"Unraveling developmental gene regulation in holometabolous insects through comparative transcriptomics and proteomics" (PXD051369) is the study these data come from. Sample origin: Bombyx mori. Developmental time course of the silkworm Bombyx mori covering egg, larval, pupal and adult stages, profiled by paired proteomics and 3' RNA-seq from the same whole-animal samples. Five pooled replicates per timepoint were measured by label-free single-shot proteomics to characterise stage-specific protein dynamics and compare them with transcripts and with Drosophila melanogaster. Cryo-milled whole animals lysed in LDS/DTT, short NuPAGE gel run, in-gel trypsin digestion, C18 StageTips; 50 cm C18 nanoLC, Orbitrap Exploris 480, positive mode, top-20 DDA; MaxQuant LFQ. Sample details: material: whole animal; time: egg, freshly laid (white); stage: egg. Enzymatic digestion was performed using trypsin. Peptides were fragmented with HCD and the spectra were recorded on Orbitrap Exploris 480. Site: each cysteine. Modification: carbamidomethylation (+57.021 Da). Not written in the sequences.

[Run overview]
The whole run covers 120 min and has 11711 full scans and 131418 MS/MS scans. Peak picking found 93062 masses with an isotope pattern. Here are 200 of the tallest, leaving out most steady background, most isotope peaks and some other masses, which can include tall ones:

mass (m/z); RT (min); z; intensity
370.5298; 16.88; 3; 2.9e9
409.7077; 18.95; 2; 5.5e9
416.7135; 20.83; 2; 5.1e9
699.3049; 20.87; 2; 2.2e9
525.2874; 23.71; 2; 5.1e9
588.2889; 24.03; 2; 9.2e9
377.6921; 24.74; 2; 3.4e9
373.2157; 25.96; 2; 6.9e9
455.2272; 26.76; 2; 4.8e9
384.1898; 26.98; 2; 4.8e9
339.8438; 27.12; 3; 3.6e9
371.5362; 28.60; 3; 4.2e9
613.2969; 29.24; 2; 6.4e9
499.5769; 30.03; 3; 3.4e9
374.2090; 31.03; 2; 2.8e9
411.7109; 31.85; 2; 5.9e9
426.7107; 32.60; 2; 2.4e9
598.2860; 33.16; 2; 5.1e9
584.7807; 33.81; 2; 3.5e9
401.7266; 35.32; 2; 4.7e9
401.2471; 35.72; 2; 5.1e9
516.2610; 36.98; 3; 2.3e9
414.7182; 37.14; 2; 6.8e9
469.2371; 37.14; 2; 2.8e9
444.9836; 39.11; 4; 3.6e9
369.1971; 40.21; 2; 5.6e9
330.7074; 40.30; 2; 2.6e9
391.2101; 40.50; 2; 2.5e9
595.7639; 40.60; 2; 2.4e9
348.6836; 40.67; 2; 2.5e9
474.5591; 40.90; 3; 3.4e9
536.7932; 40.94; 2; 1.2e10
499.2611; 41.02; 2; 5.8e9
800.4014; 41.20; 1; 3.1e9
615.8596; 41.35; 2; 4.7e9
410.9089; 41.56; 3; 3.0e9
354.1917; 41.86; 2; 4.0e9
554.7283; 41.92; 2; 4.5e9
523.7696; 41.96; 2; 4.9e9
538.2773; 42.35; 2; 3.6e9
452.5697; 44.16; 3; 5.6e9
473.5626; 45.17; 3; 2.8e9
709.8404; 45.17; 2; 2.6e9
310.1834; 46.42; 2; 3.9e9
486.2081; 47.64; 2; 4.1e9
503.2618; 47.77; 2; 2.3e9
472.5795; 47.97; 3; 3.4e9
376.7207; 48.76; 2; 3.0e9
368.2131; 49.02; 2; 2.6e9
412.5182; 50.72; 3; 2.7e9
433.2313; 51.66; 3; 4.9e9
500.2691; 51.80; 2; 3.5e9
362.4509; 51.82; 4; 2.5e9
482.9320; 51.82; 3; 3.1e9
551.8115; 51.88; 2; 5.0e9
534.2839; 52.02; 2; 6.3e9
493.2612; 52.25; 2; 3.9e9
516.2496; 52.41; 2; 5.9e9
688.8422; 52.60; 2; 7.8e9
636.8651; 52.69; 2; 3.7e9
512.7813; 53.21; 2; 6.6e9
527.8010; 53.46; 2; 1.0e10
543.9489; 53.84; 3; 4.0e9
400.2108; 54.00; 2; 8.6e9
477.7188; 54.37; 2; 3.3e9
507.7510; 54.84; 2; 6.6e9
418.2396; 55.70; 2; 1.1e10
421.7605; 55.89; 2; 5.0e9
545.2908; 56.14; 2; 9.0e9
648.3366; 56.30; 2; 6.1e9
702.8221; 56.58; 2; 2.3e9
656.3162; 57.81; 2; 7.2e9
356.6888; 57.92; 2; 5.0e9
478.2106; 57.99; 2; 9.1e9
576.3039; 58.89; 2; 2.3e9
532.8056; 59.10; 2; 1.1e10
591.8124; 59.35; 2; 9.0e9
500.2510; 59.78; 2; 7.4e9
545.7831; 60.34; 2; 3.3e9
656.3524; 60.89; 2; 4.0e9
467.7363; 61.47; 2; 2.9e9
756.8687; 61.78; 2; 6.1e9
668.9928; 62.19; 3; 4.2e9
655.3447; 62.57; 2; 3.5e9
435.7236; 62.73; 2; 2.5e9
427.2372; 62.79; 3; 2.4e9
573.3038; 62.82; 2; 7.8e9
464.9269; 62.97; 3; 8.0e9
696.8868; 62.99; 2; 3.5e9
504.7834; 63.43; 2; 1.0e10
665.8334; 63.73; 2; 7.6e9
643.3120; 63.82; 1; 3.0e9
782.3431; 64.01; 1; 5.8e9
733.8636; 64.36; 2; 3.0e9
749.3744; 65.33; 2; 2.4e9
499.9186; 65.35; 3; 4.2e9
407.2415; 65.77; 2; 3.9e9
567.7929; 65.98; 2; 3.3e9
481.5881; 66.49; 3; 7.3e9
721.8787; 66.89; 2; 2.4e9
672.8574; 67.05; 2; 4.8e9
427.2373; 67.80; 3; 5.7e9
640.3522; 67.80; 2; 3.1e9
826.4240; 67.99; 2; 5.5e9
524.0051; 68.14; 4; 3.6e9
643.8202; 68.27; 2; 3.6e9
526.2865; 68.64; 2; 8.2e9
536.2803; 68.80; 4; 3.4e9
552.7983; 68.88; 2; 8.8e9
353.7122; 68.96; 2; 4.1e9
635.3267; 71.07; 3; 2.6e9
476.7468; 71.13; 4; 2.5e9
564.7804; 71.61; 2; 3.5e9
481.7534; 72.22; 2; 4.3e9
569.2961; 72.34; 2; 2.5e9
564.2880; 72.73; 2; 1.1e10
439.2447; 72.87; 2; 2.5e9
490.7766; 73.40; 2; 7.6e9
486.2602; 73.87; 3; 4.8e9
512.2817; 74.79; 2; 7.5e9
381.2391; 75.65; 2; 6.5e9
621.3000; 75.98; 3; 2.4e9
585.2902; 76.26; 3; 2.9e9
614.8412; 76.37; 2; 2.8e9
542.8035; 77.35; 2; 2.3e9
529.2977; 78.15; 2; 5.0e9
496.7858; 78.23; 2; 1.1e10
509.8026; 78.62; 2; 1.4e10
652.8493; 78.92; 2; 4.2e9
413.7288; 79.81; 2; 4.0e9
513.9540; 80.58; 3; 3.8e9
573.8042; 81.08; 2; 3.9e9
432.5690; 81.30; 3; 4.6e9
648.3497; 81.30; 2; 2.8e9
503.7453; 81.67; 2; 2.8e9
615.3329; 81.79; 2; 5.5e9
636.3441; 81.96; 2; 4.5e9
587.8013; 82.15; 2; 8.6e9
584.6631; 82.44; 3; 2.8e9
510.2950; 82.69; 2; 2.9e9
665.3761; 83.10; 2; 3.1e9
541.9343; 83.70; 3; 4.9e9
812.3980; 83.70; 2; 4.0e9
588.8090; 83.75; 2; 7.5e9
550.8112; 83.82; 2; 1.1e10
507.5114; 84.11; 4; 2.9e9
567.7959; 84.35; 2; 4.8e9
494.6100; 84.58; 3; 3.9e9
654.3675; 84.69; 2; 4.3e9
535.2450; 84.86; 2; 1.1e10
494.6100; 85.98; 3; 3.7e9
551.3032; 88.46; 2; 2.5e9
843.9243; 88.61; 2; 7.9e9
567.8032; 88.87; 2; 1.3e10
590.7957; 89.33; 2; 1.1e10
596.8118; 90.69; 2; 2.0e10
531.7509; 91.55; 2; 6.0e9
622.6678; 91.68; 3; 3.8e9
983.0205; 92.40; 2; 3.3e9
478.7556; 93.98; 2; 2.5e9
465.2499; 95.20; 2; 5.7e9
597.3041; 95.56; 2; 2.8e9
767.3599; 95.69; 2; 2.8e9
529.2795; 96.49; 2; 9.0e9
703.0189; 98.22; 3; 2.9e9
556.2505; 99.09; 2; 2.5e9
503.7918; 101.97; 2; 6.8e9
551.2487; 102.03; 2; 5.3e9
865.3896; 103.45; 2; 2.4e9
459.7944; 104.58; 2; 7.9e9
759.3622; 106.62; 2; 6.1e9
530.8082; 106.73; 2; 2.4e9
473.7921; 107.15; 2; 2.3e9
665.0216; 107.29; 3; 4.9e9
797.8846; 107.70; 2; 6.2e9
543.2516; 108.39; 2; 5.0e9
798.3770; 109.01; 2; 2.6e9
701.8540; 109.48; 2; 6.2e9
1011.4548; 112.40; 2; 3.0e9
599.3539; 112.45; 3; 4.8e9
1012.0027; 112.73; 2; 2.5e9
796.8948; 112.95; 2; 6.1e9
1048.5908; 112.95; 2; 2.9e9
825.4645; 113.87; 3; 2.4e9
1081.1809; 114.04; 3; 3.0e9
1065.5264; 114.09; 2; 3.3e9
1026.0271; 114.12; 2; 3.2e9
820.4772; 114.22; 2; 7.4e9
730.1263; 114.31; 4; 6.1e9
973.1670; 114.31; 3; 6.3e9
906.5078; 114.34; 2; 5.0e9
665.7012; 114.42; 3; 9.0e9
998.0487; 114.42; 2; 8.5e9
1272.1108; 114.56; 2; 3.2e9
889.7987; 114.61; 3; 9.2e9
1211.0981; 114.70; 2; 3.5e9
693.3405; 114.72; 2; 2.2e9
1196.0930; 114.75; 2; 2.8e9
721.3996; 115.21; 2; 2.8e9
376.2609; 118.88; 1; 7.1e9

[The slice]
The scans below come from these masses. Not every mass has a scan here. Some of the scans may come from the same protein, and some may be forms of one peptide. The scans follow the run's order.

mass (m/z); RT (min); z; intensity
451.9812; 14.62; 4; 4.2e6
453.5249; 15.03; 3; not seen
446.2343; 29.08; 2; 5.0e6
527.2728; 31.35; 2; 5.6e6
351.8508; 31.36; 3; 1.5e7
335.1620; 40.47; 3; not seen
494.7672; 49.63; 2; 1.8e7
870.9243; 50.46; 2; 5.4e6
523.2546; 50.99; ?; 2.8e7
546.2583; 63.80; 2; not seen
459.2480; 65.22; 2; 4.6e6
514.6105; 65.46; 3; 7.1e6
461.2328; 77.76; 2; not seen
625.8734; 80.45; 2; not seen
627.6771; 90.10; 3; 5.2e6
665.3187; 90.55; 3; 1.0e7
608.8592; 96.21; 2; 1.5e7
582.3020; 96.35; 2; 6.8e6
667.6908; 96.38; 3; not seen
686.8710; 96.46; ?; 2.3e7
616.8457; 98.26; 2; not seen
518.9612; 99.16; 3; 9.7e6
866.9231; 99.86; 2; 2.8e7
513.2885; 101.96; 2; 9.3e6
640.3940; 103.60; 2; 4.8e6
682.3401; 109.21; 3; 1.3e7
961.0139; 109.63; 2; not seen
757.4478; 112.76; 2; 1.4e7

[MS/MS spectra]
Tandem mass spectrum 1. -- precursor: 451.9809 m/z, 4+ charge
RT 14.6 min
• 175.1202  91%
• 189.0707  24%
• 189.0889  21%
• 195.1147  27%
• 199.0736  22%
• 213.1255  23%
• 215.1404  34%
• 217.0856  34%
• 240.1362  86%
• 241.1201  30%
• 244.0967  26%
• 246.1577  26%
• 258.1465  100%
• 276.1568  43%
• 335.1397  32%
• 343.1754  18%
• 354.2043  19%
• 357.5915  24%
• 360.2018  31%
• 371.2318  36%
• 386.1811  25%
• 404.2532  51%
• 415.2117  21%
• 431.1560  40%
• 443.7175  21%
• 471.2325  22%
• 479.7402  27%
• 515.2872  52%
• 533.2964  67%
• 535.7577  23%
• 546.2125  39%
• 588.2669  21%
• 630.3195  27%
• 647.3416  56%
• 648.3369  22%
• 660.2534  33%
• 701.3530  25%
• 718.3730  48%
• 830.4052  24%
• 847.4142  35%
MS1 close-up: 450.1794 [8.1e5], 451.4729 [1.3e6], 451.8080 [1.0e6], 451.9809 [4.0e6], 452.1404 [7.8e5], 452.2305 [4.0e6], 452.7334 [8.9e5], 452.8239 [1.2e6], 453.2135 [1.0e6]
Identified fragments: none made
Putative peptide: unknown

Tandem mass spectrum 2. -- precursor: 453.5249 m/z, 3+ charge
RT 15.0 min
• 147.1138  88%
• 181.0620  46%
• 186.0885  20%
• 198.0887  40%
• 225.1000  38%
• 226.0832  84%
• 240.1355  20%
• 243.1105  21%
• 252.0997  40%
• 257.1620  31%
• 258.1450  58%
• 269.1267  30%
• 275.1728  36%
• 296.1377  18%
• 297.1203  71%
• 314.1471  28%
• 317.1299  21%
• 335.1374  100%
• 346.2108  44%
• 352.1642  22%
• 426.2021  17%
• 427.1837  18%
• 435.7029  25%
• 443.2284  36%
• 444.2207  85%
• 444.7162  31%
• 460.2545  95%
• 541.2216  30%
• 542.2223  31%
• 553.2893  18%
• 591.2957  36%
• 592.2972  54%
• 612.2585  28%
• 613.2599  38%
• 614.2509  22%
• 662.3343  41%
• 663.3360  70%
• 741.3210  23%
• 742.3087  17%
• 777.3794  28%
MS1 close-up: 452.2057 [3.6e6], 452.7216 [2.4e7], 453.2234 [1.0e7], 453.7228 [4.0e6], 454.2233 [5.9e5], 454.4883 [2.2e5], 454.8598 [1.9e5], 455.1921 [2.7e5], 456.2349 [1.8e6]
Identified fragments: none made
Putative peptide: no confident match

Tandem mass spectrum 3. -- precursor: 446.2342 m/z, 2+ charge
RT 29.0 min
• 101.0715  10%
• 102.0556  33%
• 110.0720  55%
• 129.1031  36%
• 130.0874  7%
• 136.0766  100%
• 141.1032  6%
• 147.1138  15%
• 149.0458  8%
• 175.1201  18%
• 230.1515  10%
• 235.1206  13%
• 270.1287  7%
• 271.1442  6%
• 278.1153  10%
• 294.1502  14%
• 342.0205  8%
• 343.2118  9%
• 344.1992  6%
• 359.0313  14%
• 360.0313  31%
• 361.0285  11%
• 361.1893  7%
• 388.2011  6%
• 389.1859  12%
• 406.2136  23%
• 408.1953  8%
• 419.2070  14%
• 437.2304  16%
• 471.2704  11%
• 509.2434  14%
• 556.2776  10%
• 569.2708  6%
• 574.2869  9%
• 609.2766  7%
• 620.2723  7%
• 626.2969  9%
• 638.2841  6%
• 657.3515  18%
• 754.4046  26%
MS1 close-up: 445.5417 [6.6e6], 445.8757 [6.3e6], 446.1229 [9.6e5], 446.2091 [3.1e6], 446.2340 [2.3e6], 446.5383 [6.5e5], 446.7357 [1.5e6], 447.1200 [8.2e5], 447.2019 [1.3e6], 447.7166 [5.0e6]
Identified fragments: [(175.12, "y1 +R"), (343.21, "y3 +PA"), (471.27, "y4 +Q"), (657.35, "y5 +W"), (754.40, "y6 +P"), (235.12, "b2 +HP"), (437.23, "precursor-H2O²⁺"), (101.07, "Imm-Q"), (110.07, "Imm-H")]
Putative peptide: HPWQPAR, very strong, 99%
Protein: RRM domain-containing protein (A0A8R2LUC2)
Likely also present: KYNYGAETNM[Oxidation]K (3+, m/z 445.54): y1 147.11, y2 294.15, b3 406.21, y3 408.20, y4 509.24, b5 626.30, y5 638.28

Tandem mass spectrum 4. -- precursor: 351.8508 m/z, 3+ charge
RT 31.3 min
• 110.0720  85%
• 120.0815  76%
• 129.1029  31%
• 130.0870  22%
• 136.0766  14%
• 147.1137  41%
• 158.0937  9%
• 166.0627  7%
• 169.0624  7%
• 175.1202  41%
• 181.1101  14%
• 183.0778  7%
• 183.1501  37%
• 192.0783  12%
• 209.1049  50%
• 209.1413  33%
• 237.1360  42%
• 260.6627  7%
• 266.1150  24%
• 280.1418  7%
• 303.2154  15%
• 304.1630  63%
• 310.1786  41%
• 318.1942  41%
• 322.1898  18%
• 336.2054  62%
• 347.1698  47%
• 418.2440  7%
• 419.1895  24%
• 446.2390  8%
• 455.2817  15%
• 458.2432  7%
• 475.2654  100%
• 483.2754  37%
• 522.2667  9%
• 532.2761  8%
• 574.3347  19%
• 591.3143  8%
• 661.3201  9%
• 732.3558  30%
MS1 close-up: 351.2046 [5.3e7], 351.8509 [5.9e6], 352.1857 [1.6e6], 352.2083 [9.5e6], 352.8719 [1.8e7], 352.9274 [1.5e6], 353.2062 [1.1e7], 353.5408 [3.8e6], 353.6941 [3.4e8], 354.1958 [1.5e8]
Identified fragments: [(175.12, "y1 +R"), (304.16, "y2 +E"), (419.19, "y3 +D"), (532.28, "y4 +L"), (661.32, "y5 +E"), (732.36, "y6 +A"), (322.19, "b3 +LAH"), (522.27, "b5 +AE"), (158.09, "y1-NH3"), (280.14, "internal AHA"), (110.07, "Imm-H")]
Putative peptide: LAHAELDER, very strong, 99%
Protein: RRM domain-containing protein (A0A8R2LUC2)

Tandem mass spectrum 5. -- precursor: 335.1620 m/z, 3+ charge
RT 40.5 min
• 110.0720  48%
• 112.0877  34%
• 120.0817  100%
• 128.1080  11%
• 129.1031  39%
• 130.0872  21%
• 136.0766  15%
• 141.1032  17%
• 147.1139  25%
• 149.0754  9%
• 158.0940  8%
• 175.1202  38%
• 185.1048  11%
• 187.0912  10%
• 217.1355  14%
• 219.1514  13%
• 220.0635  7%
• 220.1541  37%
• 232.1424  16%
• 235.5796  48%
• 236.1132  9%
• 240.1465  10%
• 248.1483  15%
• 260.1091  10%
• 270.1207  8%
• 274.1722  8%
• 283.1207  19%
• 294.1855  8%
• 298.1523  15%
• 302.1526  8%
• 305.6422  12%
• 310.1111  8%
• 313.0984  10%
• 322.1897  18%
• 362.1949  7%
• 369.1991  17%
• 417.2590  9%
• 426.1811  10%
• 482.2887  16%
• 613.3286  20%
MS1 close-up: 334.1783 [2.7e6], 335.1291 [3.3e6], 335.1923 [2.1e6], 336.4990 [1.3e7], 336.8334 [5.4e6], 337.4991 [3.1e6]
Identified fragments: [(175.12, "y1 +R"), (232.14, "y2 +G"), (369.20, "y3 +H"), (185.10, "y3²⁺"), (482.29, "y4 +I"), (613.33, "y5 +M"), (158.09, "y1-NH3"), (110.07, "Imm-H"), (112.09, "Imm-R-NH3")]
Putative peptide: MMQMIHGR, very strong, 99%
Protein: RRM domain-containing protein (A0A8R2LUC2)

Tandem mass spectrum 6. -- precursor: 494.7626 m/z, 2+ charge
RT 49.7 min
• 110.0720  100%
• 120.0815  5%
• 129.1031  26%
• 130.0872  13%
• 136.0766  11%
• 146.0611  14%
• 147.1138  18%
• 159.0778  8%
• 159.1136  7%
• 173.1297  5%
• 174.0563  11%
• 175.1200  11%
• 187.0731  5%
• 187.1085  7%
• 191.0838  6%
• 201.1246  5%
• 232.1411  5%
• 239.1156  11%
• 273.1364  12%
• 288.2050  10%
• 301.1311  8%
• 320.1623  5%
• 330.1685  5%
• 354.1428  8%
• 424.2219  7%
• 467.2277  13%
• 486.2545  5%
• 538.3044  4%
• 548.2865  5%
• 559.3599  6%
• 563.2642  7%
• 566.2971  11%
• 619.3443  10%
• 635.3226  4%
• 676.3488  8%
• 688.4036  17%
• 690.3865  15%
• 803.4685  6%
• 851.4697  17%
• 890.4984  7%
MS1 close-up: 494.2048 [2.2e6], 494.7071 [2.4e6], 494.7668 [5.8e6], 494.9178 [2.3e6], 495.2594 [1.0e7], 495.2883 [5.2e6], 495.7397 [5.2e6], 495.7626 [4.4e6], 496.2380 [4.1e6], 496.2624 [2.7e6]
Identified fragments: [(175.12, "y1 +R"), (288.21, "y2 +L"), (559.36, "y5 +ALS"), (688.40, "y6 +E"), (851.47, "y7 +Y"), (301.13, "b2 +HY"), (273.14, "a2"), (486.25, "precursor-NH3²⁺"), (173.13, "internal LS-CO"), (201.12, "internal LS"), (110.07, "Imm-H"), (136.08, "Imm-Y")]
Putative peptide: HYEALSLR, strong, 90%
Protein: Protein transport protein SEC23 (A0A8R1WF59)
Likely also present: VSLASSNLAK (2+, m/z 495.29): y1 147.11, b2 187.11, y6 619.34, y7 690.39, y8 803.47, y9 890.50

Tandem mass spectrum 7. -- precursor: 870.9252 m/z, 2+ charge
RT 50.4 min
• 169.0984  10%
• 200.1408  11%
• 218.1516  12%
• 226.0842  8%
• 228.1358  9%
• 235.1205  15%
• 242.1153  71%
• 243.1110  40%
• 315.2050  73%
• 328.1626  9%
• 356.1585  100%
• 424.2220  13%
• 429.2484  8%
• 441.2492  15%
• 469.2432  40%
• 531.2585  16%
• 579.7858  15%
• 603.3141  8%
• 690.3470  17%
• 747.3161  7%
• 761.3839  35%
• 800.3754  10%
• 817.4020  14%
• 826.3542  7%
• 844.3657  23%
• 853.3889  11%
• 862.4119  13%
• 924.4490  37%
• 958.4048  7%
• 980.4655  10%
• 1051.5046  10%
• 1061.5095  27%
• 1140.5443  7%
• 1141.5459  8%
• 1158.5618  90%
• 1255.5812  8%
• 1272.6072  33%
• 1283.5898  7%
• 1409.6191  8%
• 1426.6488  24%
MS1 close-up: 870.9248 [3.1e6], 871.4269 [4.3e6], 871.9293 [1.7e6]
Identified fragments: [(218.15, "y2 +AK"), (315.21, "y3 +P"), (429.25, "y4 +N"), (603.31, "y6 +SS"), (690.35, "y7 +S"), (761.38, "y8 +A"), (924.45, "y9 +Y"), (1061.51, "y10 +H"), (531.26, "y10²⁺"), (1158.56, "y11 +P"), (579.79, "y11²⁺"), (1272.61, "y12 +N"), (242.12, "b2 +[Acetyl]-AQ"), (356.16, "b3 +N"), (469.24, "b4 +I"), (817.40, "b7 +NPH"), (980.47, "b8 +Y"), (1051.50, "b9 +A"), (1426.65, "b13"), (200.14, "y2-H2O"), (1140.54, "y11-H2O"), (1141.55, "y11-NH3"), (1255.58, "y12-NH3"), (800.38, "b7-NH3"), (1409.62, "b13-NH3"), (328.16, "a3"), (441.25, "a4"), (862.41, "precursor-NH3²⁺"), (169.10, "internal PA"), (228.14, "internal NI"), (235.12, "internal PH"), (243.11, "internal QN")]
Putative peptide: [Acetyl]-AQNINPHYASSSNPAK, very strong, 99%
Protein: Ubiquitin-conjugating enzyme E2 C (101740454, A0A8R1WGW9)

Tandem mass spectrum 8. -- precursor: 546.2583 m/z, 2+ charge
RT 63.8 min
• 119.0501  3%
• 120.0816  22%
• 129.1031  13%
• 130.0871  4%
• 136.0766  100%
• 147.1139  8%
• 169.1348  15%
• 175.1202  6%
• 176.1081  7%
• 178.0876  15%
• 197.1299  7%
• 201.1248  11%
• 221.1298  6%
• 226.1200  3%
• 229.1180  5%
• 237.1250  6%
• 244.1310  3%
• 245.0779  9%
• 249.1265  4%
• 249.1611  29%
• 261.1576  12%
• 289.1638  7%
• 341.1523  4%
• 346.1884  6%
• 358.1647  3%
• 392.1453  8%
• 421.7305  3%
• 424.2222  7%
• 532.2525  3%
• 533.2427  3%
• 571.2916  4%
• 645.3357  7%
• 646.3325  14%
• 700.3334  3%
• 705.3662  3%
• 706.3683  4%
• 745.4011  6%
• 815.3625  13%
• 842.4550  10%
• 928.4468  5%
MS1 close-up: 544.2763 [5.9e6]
Identified fragments: [(147.11, "y1 +K"), (261.16, "y2 +N"), (424.22, "y3 +Y"), (571.29, "y4 +F"), (700.33, "y5 +E"), (815.36, "y6 +D"), (928.45, "y7 +L"), (129.10, "y1-H2O"), (130.09, "y1-NH3"), (244.13, "y2-NH3"), (249.16, "a2"), (201.12, "internal LD-CO"), (229.12, "internal LD"), (245.08, "internal DE"), (358.16, "internal LDE"), (392.15, "internal DEF"), (120.08, "Imm-F"), (136.08, "Imm-Y")]
Putative peptide: YLDEFYNK, very strong, 99%
Protein: Ubiquitin-conjugating enzyme E2 C (101740454, A0A8R1WGW9)

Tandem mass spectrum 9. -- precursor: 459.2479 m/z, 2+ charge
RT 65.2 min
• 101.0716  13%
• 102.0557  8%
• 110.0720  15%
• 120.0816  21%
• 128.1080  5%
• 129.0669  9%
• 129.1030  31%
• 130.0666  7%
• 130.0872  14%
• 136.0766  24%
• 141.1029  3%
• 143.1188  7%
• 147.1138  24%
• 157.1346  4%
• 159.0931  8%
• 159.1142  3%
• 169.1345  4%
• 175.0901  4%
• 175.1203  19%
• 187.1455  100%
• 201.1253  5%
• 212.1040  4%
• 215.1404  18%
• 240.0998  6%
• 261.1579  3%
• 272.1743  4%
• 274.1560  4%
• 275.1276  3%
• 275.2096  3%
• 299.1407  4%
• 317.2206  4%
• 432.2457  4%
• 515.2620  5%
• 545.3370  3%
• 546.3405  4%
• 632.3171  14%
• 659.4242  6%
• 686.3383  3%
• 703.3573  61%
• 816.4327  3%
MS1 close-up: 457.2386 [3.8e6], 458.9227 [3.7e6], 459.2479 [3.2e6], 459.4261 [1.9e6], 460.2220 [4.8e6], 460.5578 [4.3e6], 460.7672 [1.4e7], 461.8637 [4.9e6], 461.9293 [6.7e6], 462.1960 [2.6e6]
Identified fragments: [(175.12, "y1 +R"), (632.32, "y5"), (703.36, "y6 +A"), (215.14, "b2 +TL"), (187.15, "a2"), (101.07, "internal AG-CO"), (129.07, "internal AG"), (159.09, "Imm-W")]
Putative peptide: TLAGDWVR, moderate, 80%
Protein: Tudor domain-containing protein 7 (A0A8R2C856), if the peptide is right

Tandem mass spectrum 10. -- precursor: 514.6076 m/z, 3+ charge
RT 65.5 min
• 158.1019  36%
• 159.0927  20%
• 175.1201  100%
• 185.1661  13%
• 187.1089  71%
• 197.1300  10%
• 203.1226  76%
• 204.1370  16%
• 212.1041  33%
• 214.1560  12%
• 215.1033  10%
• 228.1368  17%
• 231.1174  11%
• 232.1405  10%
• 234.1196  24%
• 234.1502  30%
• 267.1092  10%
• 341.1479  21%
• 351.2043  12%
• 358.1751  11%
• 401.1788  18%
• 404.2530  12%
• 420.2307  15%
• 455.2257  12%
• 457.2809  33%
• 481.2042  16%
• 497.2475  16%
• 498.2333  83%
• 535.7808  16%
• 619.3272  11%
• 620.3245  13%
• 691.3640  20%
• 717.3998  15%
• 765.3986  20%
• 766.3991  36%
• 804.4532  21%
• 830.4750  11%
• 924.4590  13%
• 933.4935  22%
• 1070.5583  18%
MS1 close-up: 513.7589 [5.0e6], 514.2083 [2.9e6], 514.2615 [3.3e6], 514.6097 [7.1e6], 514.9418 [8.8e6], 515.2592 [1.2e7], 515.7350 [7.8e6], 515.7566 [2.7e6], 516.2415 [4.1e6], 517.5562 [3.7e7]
Identified fragments: [(404.25, "y4"), (691.36, "y7 +GTE"), (804.45, "y8 +L"), (933.49, "y9 +E"), (1070.56, "y10 +H"), (535.78, "y10²⁺"), (231.12, "b2 +MV"), (203.12, "a2")]
Putative peptide: MVQIHELGTEGISK, strong, 90%
Protein: Protein transport protein SEC23 (A0A8R1WF59)

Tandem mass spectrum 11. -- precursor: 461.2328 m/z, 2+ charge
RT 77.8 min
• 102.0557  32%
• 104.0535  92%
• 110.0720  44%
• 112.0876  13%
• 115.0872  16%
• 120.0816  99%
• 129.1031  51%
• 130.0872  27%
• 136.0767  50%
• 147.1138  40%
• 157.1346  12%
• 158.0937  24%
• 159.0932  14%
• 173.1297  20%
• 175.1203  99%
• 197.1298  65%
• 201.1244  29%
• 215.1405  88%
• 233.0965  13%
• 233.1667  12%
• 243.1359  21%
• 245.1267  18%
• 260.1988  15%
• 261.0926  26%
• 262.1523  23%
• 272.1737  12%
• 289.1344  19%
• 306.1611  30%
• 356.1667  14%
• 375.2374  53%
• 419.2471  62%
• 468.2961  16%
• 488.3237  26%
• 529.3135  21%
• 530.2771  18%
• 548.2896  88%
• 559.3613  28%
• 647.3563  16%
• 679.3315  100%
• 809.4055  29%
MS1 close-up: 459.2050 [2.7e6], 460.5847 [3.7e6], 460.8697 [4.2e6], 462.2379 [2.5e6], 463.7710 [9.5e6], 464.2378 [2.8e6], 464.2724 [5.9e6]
Identified fragments: [(175.12, "y1 +R"), (306.16, "y2 +M"), (419.25, "y3 +L"), (548.29, "y4 +E"), (679.33, "y5 +M"), (243.14, "b2 +EL"), (158.09, "y1-NH3"), (289.13, "y2-NH3"), (530.28, "y4-H2O"), (356.17, "b3-H2O"), (102.06, "a1"), (215.14, "a2"), (233.10, "internal ME-CO"), (261.09, "internal ME"), (104.05, "Imm-M"), (112.09, "Imm-R-NH3")]
Putative peptide: ELMELMR, very strong, 99%
Protein: Ubiquitin-conjugating enzyme E2 C (101740454, A0A8R1WGW9)

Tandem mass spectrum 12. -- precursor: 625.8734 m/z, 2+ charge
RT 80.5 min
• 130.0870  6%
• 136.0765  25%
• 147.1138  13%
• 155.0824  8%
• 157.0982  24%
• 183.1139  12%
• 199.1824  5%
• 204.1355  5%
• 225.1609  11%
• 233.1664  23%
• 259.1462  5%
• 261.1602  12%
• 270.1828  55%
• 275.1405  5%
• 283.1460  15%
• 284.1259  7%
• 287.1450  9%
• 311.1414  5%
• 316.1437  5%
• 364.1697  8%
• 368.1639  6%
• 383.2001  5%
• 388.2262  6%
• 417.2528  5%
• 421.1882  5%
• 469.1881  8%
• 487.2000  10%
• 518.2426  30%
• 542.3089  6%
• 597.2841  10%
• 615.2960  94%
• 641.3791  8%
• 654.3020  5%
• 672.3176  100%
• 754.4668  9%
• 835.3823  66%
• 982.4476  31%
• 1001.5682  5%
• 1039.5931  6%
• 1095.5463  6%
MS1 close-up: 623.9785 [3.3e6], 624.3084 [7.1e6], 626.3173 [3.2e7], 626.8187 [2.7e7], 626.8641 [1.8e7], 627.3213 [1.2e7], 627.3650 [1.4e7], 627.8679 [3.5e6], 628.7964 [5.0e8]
Identified fragments: [(542.31, "y6"), (641.38, "y7 +V"), (754.47, "y8 +L"), (1039.59, "y11 +GEV"), (383.20, "y4-NH3")]
Putative peptide: LPGEVLVAAPGAR isolated at M+1, moderate, 70%
Protein: Tudor domain-containing protein 7 (A0A8R2C856), if the peptide is right

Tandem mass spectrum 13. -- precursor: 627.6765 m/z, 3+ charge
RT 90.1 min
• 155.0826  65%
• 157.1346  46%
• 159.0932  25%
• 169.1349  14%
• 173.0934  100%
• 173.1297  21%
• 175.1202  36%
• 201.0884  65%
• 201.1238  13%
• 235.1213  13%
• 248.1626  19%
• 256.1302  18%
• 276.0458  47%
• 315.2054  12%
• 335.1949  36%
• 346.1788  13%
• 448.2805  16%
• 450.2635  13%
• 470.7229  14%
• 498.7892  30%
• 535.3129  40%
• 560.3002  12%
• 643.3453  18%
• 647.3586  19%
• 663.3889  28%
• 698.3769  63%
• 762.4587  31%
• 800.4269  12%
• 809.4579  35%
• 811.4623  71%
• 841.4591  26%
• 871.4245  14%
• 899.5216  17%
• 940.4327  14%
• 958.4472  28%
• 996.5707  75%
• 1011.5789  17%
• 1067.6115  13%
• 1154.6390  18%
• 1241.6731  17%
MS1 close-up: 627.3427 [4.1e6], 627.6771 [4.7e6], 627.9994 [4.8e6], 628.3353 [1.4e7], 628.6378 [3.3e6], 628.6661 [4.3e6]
Identified fragments: [(175.12, "y1 +R"), (663.39, "y5"), (762.46, "y6 +V"), (899.52, "y7 +H"), (450.26, "y7²⁺"), (996.57, "y8 +P"), (498.79, "y8²⁺"), (1067.61, "y9 +A"), (1154.64, "y10 +S"), (1241.67, "y11 +S"), (157.13, "a2"), (256.13, "internal PGT")]
Putative peptide: ALPGTGAASSAPHVELFVR isolated at M+1, strong, 90%
Protein: Tudor domain-containing protein 7 (A0A8R2C856)

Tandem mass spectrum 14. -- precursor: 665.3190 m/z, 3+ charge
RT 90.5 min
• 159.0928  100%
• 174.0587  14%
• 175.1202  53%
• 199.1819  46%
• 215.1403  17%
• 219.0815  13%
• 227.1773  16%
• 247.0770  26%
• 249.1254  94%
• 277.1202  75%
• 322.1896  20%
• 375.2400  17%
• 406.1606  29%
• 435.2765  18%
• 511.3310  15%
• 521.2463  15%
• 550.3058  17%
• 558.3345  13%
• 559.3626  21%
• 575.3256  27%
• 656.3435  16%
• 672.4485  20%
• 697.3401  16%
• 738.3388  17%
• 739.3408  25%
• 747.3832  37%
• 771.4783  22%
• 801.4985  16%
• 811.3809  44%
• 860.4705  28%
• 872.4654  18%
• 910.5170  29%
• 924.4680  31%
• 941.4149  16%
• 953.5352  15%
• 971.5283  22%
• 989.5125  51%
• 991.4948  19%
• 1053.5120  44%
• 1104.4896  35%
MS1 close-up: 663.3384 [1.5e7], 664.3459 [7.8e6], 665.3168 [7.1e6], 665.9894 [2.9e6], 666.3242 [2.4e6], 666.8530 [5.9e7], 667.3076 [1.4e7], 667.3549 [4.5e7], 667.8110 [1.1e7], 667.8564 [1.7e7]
Identified fragments: [(175.12, "y1 +R"), (322.19, "b3 +HAI"), (550.31, "b5 +DL"), (697.34, "b6 +M[Oxidation]"), (811.38, "b7 +N"), (747.38, "b7-CH4SO")]
Putative peptide: HAIDLM[Oxidation]NSNYSSRPSER isolated at M+1, weak, 55%
Protein: BCL-6 corepressor (A0A8R1WQL1), if the peptide is right

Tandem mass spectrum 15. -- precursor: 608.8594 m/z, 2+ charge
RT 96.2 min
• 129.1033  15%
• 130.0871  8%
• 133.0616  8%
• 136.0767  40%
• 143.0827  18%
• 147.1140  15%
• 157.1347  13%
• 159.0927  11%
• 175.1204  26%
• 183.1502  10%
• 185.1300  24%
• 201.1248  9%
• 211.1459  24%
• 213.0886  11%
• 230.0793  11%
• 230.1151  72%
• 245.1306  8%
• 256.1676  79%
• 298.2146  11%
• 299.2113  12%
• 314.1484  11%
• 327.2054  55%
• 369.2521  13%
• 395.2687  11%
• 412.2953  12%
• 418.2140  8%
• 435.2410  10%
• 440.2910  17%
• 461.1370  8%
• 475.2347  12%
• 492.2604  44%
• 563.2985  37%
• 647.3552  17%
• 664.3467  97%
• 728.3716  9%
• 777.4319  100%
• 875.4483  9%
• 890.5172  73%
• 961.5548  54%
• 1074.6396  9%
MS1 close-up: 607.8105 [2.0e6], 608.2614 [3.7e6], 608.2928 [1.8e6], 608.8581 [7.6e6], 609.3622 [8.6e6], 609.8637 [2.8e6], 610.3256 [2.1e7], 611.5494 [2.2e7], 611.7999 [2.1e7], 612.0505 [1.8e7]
Identified fragments: [(175.12, "y1 +R"), (435.24, "y3 +PY"), (492.26, "y4 +G"), (563.30, "y5 +A"), (664.35, "y6 +T"), (777.43, "y7 +L"), (890.52, "y8 +L"), (961.55, "y9 +A"), (1074.64, "y10 +L"), (143.08, "b2 +AA"), (256.17, "b3 +L"), (327.21, "b4 +A"), (440.29, "b5 +L"), (418.21, "y3-NH3"), (475.23, "y4-NH3"), (299.21, "a4"), (412.30, "a5"), (157.13, "internal AL-CO"), (185.13, "internal AL"), (230.12, "internal TAG"), (298.21, "internal LAL"), (369.25, "internal ALAL"), (136.08, "Imm-Y")]
Putative peptide: AALALLTAGPYR, very strong, 99%
Protein: Tudor domain-containing protein 7 (A0A8R2C856)

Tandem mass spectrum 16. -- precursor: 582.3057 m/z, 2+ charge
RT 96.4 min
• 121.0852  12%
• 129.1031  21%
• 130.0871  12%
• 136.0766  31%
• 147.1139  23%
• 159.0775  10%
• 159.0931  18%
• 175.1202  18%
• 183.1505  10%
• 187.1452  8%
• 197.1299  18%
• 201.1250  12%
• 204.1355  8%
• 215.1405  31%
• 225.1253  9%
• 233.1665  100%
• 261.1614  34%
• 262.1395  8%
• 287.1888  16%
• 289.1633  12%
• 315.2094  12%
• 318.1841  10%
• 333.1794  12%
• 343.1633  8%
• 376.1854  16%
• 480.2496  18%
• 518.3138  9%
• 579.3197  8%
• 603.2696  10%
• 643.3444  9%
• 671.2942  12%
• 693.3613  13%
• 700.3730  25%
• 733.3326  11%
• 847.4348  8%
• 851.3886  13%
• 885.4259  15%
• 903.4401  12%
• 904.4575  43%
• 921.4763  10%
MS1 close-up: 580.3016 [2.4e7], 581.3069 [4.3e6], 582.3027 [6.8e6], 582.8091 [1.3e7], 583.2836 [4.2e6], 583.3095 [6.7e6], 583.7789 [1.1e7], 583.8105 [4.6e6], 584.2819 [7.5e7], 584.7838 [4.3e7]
Identified fragments: [(147.11, "y1 +K"), (262.14, "y2 +D"), (333.18, "y3 +A"), (480.25, "y4 +F"), (579.32, "y5 +V"), (693.36, "y6 +N"), (921.48, "y8 +DL"), (129.10, "y1-H2O"), (130.09, "y1-NH3"), (225.13, "b2-H2O"), (215.14, "a2"), (318.18, "internal VFA"), (343.16, "internal DLN")]
Putative peptide: ELDLNVFADK, very strong, 99%
Protein: Unconventional prefoldin RPB5 interactor (A0A8R2AQG2)

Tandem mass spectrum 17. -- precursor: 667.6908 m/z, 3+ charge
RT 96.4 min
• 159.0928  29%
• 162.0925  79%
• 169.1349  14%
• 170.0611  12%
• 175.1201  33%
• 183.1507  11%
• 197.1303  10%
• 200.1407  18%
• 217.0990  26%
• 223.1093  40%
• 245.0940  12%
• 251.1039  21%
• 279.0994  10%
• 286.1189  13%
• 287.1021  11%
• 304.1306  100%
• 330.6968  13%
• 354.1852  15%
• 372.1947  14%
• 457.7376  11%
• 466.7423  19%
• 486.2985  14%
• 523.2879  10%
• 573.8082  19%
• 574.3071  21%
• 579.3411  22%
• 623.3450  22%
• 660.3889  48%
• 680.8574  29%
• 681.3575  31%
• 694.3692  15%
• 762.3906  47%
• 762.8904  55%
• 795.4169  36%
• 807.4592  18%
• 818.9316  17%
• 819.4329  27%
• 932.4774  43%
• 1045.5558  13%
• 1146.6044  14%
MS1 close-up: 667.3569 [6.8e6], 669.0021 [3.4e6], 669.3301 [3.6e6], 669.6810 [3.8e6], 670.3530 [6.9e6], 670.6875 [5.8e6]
Identified fragments: none made
Putative peptide: unidentified

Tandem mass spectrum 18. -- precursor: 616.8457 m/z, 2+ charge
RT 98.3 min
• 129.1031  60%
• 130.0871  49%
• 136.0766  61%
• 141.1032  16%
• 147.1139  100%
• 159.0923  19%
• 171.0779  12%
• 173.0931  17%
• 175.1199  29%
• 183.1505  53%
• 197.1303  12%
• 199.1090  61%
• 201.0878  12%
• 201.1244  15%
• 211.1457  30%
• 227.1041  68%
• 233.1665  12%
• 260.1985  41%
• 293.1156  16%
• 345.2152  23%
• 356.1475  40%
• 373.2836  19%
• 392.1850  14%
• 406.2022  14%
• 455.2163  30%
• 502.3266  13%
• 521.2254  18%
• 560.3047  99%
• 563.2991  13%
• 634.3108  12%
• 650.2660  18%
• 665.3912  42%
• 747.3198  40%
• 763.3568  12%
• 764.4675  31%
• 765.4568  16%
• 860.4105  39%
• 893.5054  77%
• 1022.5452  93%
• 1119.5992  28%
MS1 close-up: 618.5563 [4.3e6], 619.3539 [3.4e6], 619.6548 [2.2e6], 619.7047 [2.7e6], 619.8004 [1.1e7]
Identified fragments: [(147.11, "y1 +K"), (260.20, "y2 +I"), (373.28, "y3 +I"), (502.33, "y4 +E"), (665.39, "y5 +Y"), (764.47, "y6 +V"), (893.51, "y7 +E"), (1022.55, "y8 +E"), (1119.60, "y9 +P"), (560.30, "y9²⁺"), (211.15, "b2 +LP"), (860.41, "b7"), (129.10, "y1-H2O"), (130.09, "y1-NH3"), (183.15, "a2"), (199.11, "internal PE-CO"), (227.10, "internal PE"), (293.12, "internal YE"), (356.15, "internal PEE"), (392.19, "internal EVY"), (406.20, "internal YEI"), (455.22, "internal PEEV"), (521.23, "internal EEVY"), (747.32, "internal PEEVYE"), (136.08, "Imm-Y")]
Putative peptide: LPEEVYEIIK, very strong, 99%
Protein: Phosphoserine aminotransferase (692964, Q2F5M8)

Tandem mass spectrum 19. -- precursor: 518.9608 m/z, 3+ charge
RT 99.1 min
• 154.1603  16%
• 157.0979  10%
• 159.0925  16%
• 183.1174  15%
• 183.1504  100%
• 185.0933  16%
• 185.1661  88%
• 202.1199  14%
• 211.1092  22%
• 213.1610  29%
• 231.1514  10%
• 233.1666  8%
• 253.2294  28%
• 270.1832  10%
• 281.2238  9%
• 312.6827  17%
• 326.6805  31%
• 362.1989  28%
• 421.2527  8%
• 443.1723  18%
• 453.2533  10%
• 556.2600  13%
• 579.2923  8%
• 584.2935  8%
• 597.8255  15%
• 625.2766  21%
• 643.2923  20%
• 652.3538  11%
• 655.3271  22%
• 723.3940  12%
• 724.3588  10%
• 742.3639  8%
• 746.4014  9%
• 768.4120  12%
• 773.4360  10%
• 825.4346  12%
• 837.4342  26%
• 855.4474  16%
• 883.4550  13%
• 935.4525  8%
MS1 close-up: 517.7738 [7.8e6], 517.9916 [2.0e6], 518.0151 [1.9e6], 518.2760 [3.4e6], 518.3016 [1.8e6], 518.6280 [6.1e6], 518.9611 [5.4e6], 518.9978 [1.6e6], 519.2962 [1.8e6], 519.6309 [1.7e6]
Identified fragments: [(746.40, "y6"), (883.46, "y7 +H"), (597.83, "y10²⁺ +PTL"), (213.16, "b2 +VL"), (185.17, "a2")]
Putative peptide: VLFPTLHEEDLIK isolated at M+1, moderate, 75%
Protein: Unconventional prefoldin RPB5 interactor (A0A8R2AQG2), if the peptide is right

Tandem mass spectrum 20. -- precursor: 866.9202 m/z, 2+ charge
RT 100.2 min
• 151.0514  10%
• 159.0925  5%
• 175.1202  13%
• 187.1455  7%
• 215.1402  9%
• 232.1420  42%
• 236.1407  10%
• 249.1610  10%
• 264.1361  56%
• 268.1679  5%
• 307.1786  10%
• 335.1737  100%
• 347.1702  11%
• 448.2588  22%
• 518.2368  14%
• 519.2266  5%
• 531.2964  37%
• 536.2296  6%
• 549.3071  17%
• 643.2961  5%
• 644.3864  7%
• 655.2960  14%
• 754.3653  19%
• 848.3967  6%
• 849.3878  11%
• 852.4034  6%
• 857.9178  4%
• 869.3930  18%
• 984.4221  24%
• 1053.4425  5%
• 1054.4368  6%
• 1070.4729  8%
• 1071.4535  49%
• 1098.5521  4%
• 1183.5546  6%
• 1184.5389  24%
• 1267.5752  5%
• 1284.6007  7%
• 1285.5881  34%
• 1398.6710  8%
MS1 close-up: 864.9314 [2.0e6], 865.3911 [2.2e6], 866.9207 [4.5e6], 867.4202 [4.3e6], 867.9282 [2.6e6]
Identified fragments: [(852.40, "y7"), (1098.55, "y9 +FV"), (249.16, "a2"), (857.92, "precursor-H2O²⁺")]
Putative peptide: YINEDFVEVENSFK, weak, 50%
Protein: Unconventional prefoldin RPB5 interactor (A0A8R2AQG2), if the peptide is right

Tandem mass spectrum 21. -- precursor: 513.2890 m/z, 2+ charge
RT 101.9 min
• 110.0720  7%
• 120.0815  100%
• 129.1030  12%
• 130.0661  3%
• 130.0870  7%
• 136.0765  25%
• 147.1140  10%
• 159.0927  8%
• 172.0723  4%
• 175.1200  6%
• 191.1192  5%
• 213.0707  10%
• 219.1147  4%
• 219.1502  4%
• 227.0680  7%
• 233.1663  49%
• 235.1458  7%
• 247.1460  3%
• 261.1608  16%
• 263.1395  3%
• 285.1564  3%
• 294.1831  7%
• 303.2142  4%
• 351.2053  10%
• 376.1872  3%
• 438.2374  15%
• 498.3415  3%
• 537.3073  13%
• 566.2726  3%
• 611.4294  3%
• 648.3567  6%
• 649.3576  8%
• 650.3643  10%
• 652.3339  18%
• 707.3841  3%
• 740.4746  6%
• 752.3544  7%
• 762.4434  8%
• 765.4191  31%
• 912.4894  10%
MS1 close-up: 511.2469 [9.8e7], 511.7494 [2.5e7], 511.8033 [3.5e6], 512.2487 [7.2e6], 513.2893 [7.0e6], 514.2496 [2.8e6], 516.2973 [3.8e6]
Identified fragments: [(147.11, "y1 +K"), (294.18, "y2 +F"), (351.21, "y3 +G"), (438.24, "y4 +S"), (537.31, "y5 +V"), (652.33, "y6 +D"), (765.42, "y7 +L"), (912.49, "y8 +F"), (261.16, "b2 +LF"), (129.10, "y1-H2O"), (130.09, "y1-NH3"), (233.17, "a2"), (376.19, "internal FLD"), (120.08, "Imm-F")]
Putative peptide: LFLDVSGFK, very strong, 99%
Protein: Tudor domain-containing protein 7 (A0A8R2C856)

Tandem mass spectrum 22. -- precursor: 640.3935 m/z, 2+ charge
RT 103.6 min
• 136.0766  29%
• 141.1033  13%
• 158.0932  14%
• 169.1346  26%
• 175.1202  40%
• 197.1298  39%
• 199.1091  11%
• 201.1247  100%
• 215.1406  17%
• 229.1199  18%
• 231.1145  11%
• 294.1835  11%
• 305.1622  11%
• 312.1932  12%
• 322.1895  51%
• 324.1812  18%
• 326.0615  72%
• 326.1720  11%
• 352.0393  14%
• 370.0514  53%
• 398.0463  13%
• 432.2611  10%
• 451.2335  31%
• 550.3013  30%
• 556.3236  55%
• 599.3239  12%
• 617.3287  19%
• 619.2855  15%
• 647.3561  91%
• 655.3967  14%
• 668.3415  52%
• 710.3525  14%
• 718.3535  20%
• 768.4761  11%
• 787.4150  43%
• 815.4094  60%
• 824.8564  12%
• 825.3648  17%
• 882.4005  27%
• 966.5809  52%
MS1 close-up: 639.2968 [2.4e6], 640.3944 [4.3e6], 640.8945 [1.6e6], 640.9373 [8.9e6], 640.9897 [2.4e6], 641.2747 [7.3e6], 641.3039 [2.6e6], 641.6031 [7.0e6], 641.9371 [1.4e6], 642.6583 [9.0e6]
Identified fragments: [(175.12, "y1 +R"), (556.32, "y5"), (655.40, "y6 +V"), (768.48, "y7 +L"), (966.58, "y9 +PT"), (215.14, "b2 +LT"), (158.09, "y1-NH3"), (197.13, "b2-H2O"), (294.18, "internal PTL-H2O"), (312.19, "internal PTL")]
Putative peptide: LTVPTLVPIGNR, very strong, 99%
Protein: Unconventional prefoldin RPB5 interactor (A0A8R2AQG2)

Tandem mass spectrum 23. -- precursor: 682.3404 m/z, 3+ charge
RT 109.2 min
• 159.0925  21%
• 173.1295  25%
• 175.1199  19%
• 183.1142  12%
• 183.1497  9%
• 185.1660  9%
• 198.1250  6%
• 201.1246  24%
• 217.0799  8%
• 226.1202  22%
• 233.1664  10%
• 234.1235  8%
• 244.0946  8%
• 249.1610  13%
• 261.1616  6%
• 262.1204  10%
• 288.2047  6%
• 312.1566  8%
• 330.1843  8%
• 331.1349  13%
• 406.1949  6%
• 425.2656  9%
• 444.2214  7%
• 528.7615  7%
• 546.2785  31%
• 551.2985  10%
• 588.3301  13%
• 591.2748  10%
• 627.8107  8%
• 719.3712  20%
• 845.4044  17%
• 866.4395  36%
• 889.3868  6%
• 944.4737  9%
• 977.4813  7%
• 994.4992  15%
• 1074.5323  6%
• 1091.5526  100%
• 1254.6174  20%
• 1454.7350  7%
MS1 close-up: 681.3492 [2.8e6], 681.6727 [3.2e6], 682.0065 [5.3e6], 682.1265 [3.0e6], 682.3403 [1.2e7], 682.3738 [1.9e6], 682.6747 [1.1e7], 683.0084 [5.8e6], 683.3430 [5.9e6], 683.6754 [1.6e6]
Identified fragments: [(175.12, "y1 +R"), (288.20, "y2 +L"), (425.27, "y3 +H"), (588.33, "y4 +Y"), (719.37, "y5 +M"), (866.44, "y6 +F"), (994.50, "y7 +Q"), (1091.55, "y8 +P"), (546.28, "y8²⁺"), (1254.62, "y9 +Y"), (627.81, "y9²⁺"), (1454.74, "y11 +SL"), (201.12, "b2 +LS"), (977.48, "y7-NH3"), (1074.53, "y8-NH3"), (183.11, "b2-H2O"), (312.16, "b3-H2O"), (173.13, "a2"), (198.13, "internal PQ-CO"), (226.12, "internal PQ"), (234.12, "internal NF-CO"), (244.09, "internal EN"), (262.12, "internal NF")]
Putative peptide: LSENFSLYPQFMYHLR, very strong, 99%
Protein: Protein transport protein SEC23 (A0A8R1WF59)

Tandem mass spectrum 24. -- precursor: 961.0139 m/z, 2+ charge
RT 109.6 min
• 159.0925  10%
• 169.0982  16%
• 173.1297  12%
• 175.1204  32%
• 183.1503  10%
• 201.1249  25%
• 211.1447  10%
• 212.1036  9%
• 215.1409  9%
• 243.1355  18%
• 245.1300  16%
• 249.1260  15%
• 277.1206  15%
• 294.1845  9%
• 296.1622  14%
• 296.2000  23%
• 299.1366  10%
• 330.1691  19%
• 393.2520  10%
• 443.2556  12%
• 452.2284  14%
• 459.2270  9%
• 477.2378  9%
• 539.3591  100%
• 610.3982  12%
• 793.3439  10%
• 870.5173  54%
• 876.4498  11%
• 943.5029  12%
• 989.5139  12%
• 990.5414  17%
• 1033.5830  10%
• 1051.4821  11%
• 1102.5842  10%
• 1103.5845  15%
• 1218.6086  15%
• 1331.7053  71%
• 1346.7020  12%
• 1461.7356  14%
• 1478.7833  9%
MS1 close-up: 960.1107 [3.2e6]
Identified fragments: [(539.36, "y5"), (610.40, "y6 +A"), (870.52, "y8 +PY"), (1033.58, "y9 +Y"), (1331.71, "y12 +PNS"), (1478.78, "y13 +F"), (201.12, "b2 +LS"), (443.26, "b4 +LE"), (1103.58, "y10-NH3"), (296.20, "b3-H2O"), (1461.74, "b13-H2O"), (173.13, "a2"), (169.10, "internal AP"), (212.10, "internal PN"), (215.14, "internal LE-CO"), (243.14, "internal LE"), (245.13, "internal FP"), (249.13, "internal EF-CO"), (277.12, "internal EF"), (294.18, "internal PPV"), (299.14, "internal PNS"), (330.17, "internal SLE"), (393.25, "internal PPVV"), (477.24, "internal SLEF")]
Putative peptide: LSLEFPNSYPYAPPVVK, strong, 90%
Protein: Ubiquitin-conjugating enzyme E2 C (101740454, A0A8R1WGW9)

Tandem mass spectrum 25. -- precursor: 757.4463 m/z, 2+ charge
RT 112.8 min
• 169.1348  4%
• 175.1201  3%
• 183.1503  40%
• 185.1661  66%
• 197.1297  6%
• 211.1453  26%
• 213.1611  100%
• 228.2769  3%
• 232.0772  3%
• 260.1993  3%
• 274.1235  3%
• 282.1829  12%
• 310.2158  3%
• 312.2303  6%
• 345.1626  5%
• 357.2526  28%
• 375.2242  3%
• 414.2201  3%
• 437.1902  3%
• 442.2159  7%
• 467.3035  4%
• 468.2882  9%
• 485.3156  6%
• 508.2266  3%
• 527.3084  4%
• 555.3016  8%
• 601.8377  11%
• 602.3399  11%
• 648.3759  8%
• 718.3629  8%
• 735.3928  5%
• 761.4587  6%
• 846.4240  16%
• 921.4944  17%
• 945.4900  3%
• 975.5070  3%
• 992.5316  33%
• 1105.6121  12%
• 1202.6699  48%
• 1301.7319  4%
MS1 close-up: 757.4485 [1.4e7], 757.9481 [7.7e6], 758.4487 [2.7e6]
Identified fragments: [(260.20, "y2 +LK"), (357.25, "y3 +P"), (485.32, "y4 +Q"), (648.38, "y5 +Y"), (761.46, "y6 +L"), (921.49, "y7 +C"), (992.53, "y8 +A"), (1105.61, "y9 +L"), (1202.67, "y10 +P"), (601.84, "y10²⁺"), (1301.73, "y11 +V"), (213.16, "b2 +LV"), (312.23, "b3 +V"), (467.30, "y4-H2O"), (468.29, "y4-NH3"), (975.51, "y8-NH3"), (185.17, "a2"), (169.13, "internal VP-CO"), (183.15, "internal PL-CO"), (197.13, "internal VP"), (211.15, "internal PL"), (232.08, "internal AC"), (274.12, "internal CL"), (282.18, "internal PLA"), (310.22, "internal VPL"), (345.16, "internal LAC"), (437.19, "internal CLY"), (442.22, "internal PLAC"), (508.23, "internal ACLY"), (555.30, "internal PLACL"), (718.36, "internal PLACLY"), (602.34, "y10²⁺+i")]
Putative peptide: LVVPLACLYQPLK, very strong, 99%
Protein: Protein transport protein SEC23 (A0A8R1WF59)

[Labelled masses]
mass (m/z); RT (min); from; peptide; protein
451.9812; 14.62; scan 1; unknown; -
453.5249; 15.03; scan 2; unknown; -
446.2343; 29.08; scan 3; HPWQPAR; RRM domain-containing protein (A0A8R2LUC2)
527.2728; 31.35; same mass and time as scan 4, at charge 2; LAHAELDER; RRM domain-containing protein (A0A8R2LUC2)
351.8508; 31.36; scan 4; LAHAELDER; RRM domain-containing protein (A0A8R2LUC2)
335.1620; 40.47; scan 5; MMQMIHGR; RRM domain-containing protein (A0A8R2LUC2)
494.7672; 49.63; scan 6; HYEALSLR; Protein transport protein SEC23 (A0A8R1WF59)
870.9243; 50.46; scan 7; [Acetyl]-AQNINPHYASSSNPAK; Ubiquitin-conjugating enzyme E2 C (A0A8R1WGW9)
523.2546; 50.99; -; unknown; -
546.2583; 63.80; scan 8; YLDEFYNK; Ubiquitin-conjugating enzyme E2 C (A0A8R1WGW9)
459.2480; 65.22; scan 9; TLAGDWVR (uncertain); Tudor domain-containing protein 7 (A0A8R2C856), if the peptide is right
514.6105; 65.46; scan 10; MVQIHELGTEGISK; Protein transport protein SEC23 (A0A8R1WF59)
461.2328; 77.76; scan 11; ELMELMR; Ubiquitin-conjugating enzyme E2 C (A0A8R1WGW9)
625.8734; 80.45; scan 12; LPGEVLVAAPGAR isolated at M+1 (uncertain); Tudor domain-containing protein 7 (A0A8R2C856), if the peptide is right
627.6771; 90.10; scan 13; ALPGTGAASSAPHVELFVR isolated at M+1; Tudor domain-containing protein 7 (A0A8R2C856)
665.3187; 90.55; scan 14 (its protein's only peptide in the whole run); HAIDLM[Oxidation]NSNYSSRPSER isolated at M+1 (uncertain); BCL-6 corepressor (A0A8R1WQL1), if the peptide is right (rests on one peptide)
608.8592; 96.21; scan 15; AALALLTAGPYR; Tudor domain-containing protein 7 (A0A8R2C856)
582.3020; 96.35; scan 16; ELDLNVFADK; Unconventional prefoldin RPB5 interactor (A0A8R2AQG2)
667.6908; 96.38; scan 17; unknown; -
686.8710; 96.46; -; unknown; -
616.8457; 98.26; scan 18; LPEEVYEIIK; Phosphoserine aminotransferase (Q2F5M8)
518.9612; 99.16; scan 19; VLFPTLHEEDLIK isolated at M+1 (uncertain); Unconventional prefoldin RPB5 interactor (A0A8R2AQG2), if the peptide is right
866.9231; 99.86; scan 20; YINEDFVEVENSFK (uncertain); Unconventional prefoldin RPB5 interactor (A0A8R2AQG2), if the peptide is right
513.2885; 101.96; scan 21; LFLDVSGFK; Tudor domain-containing protein 7 (A0A8R2C856)
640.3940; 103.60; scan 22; LTVPTLVPIGNR; Unconventional prefoldin RPB5 interactor (A0A8R2AQG2)
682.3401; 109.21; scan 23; LSENFSLYPQFMYHLR; Protein transport protein SEC23 (A0A8R1WF59)
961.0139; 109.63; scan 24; LSLEFPNSYPYAPPVVK; Ubiquitin-conjugating enzyme E2 C (A0A8R1WGW9)
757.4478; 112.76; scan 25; LVVPLACLYQPLK; Protein transport protein SEC23 (A0A8R1WF59)

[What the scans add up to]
- Scans 3, 4 and 5: 3 peptides of RRM domain-containing protein (A0A8R2LUC2). These scans cover residues 51-59, 430-437 and 505-511 of its 588 residues.
- Scans 6, 10, 23 and 25: 4 peptides of Protein transport protein SEC23 (A0A8R1WF59). These scans cover residues 34-46, 172-185, 332-339 and 571-586 of its 773 residues.
- Scans 7, 8, 11 and 24: 4 peptides of Ubiquitin-conjugating enzyme E2 C (101740454, A0A8R1WGW9). These scans cover residues 2-17, 38-44, 81-97 and 165-172 of its 176 residues.
- Scans 13, 15 and 21: 3 peptides of Tudor domain-containing protein 7 (A0A8R2C856). These scans cover residues 52-60, 673-684 and 793-811 of its 1080 residues. Scans 9 and 12 may belong here too.
- Scans 16 and 22: 2 peptides of Unconventional prefoldin RPB5 interactor (A0A8R2AQG2). These scans cover residues 31-52 of its 479 residues. Scans 19 and 20 may belong here too.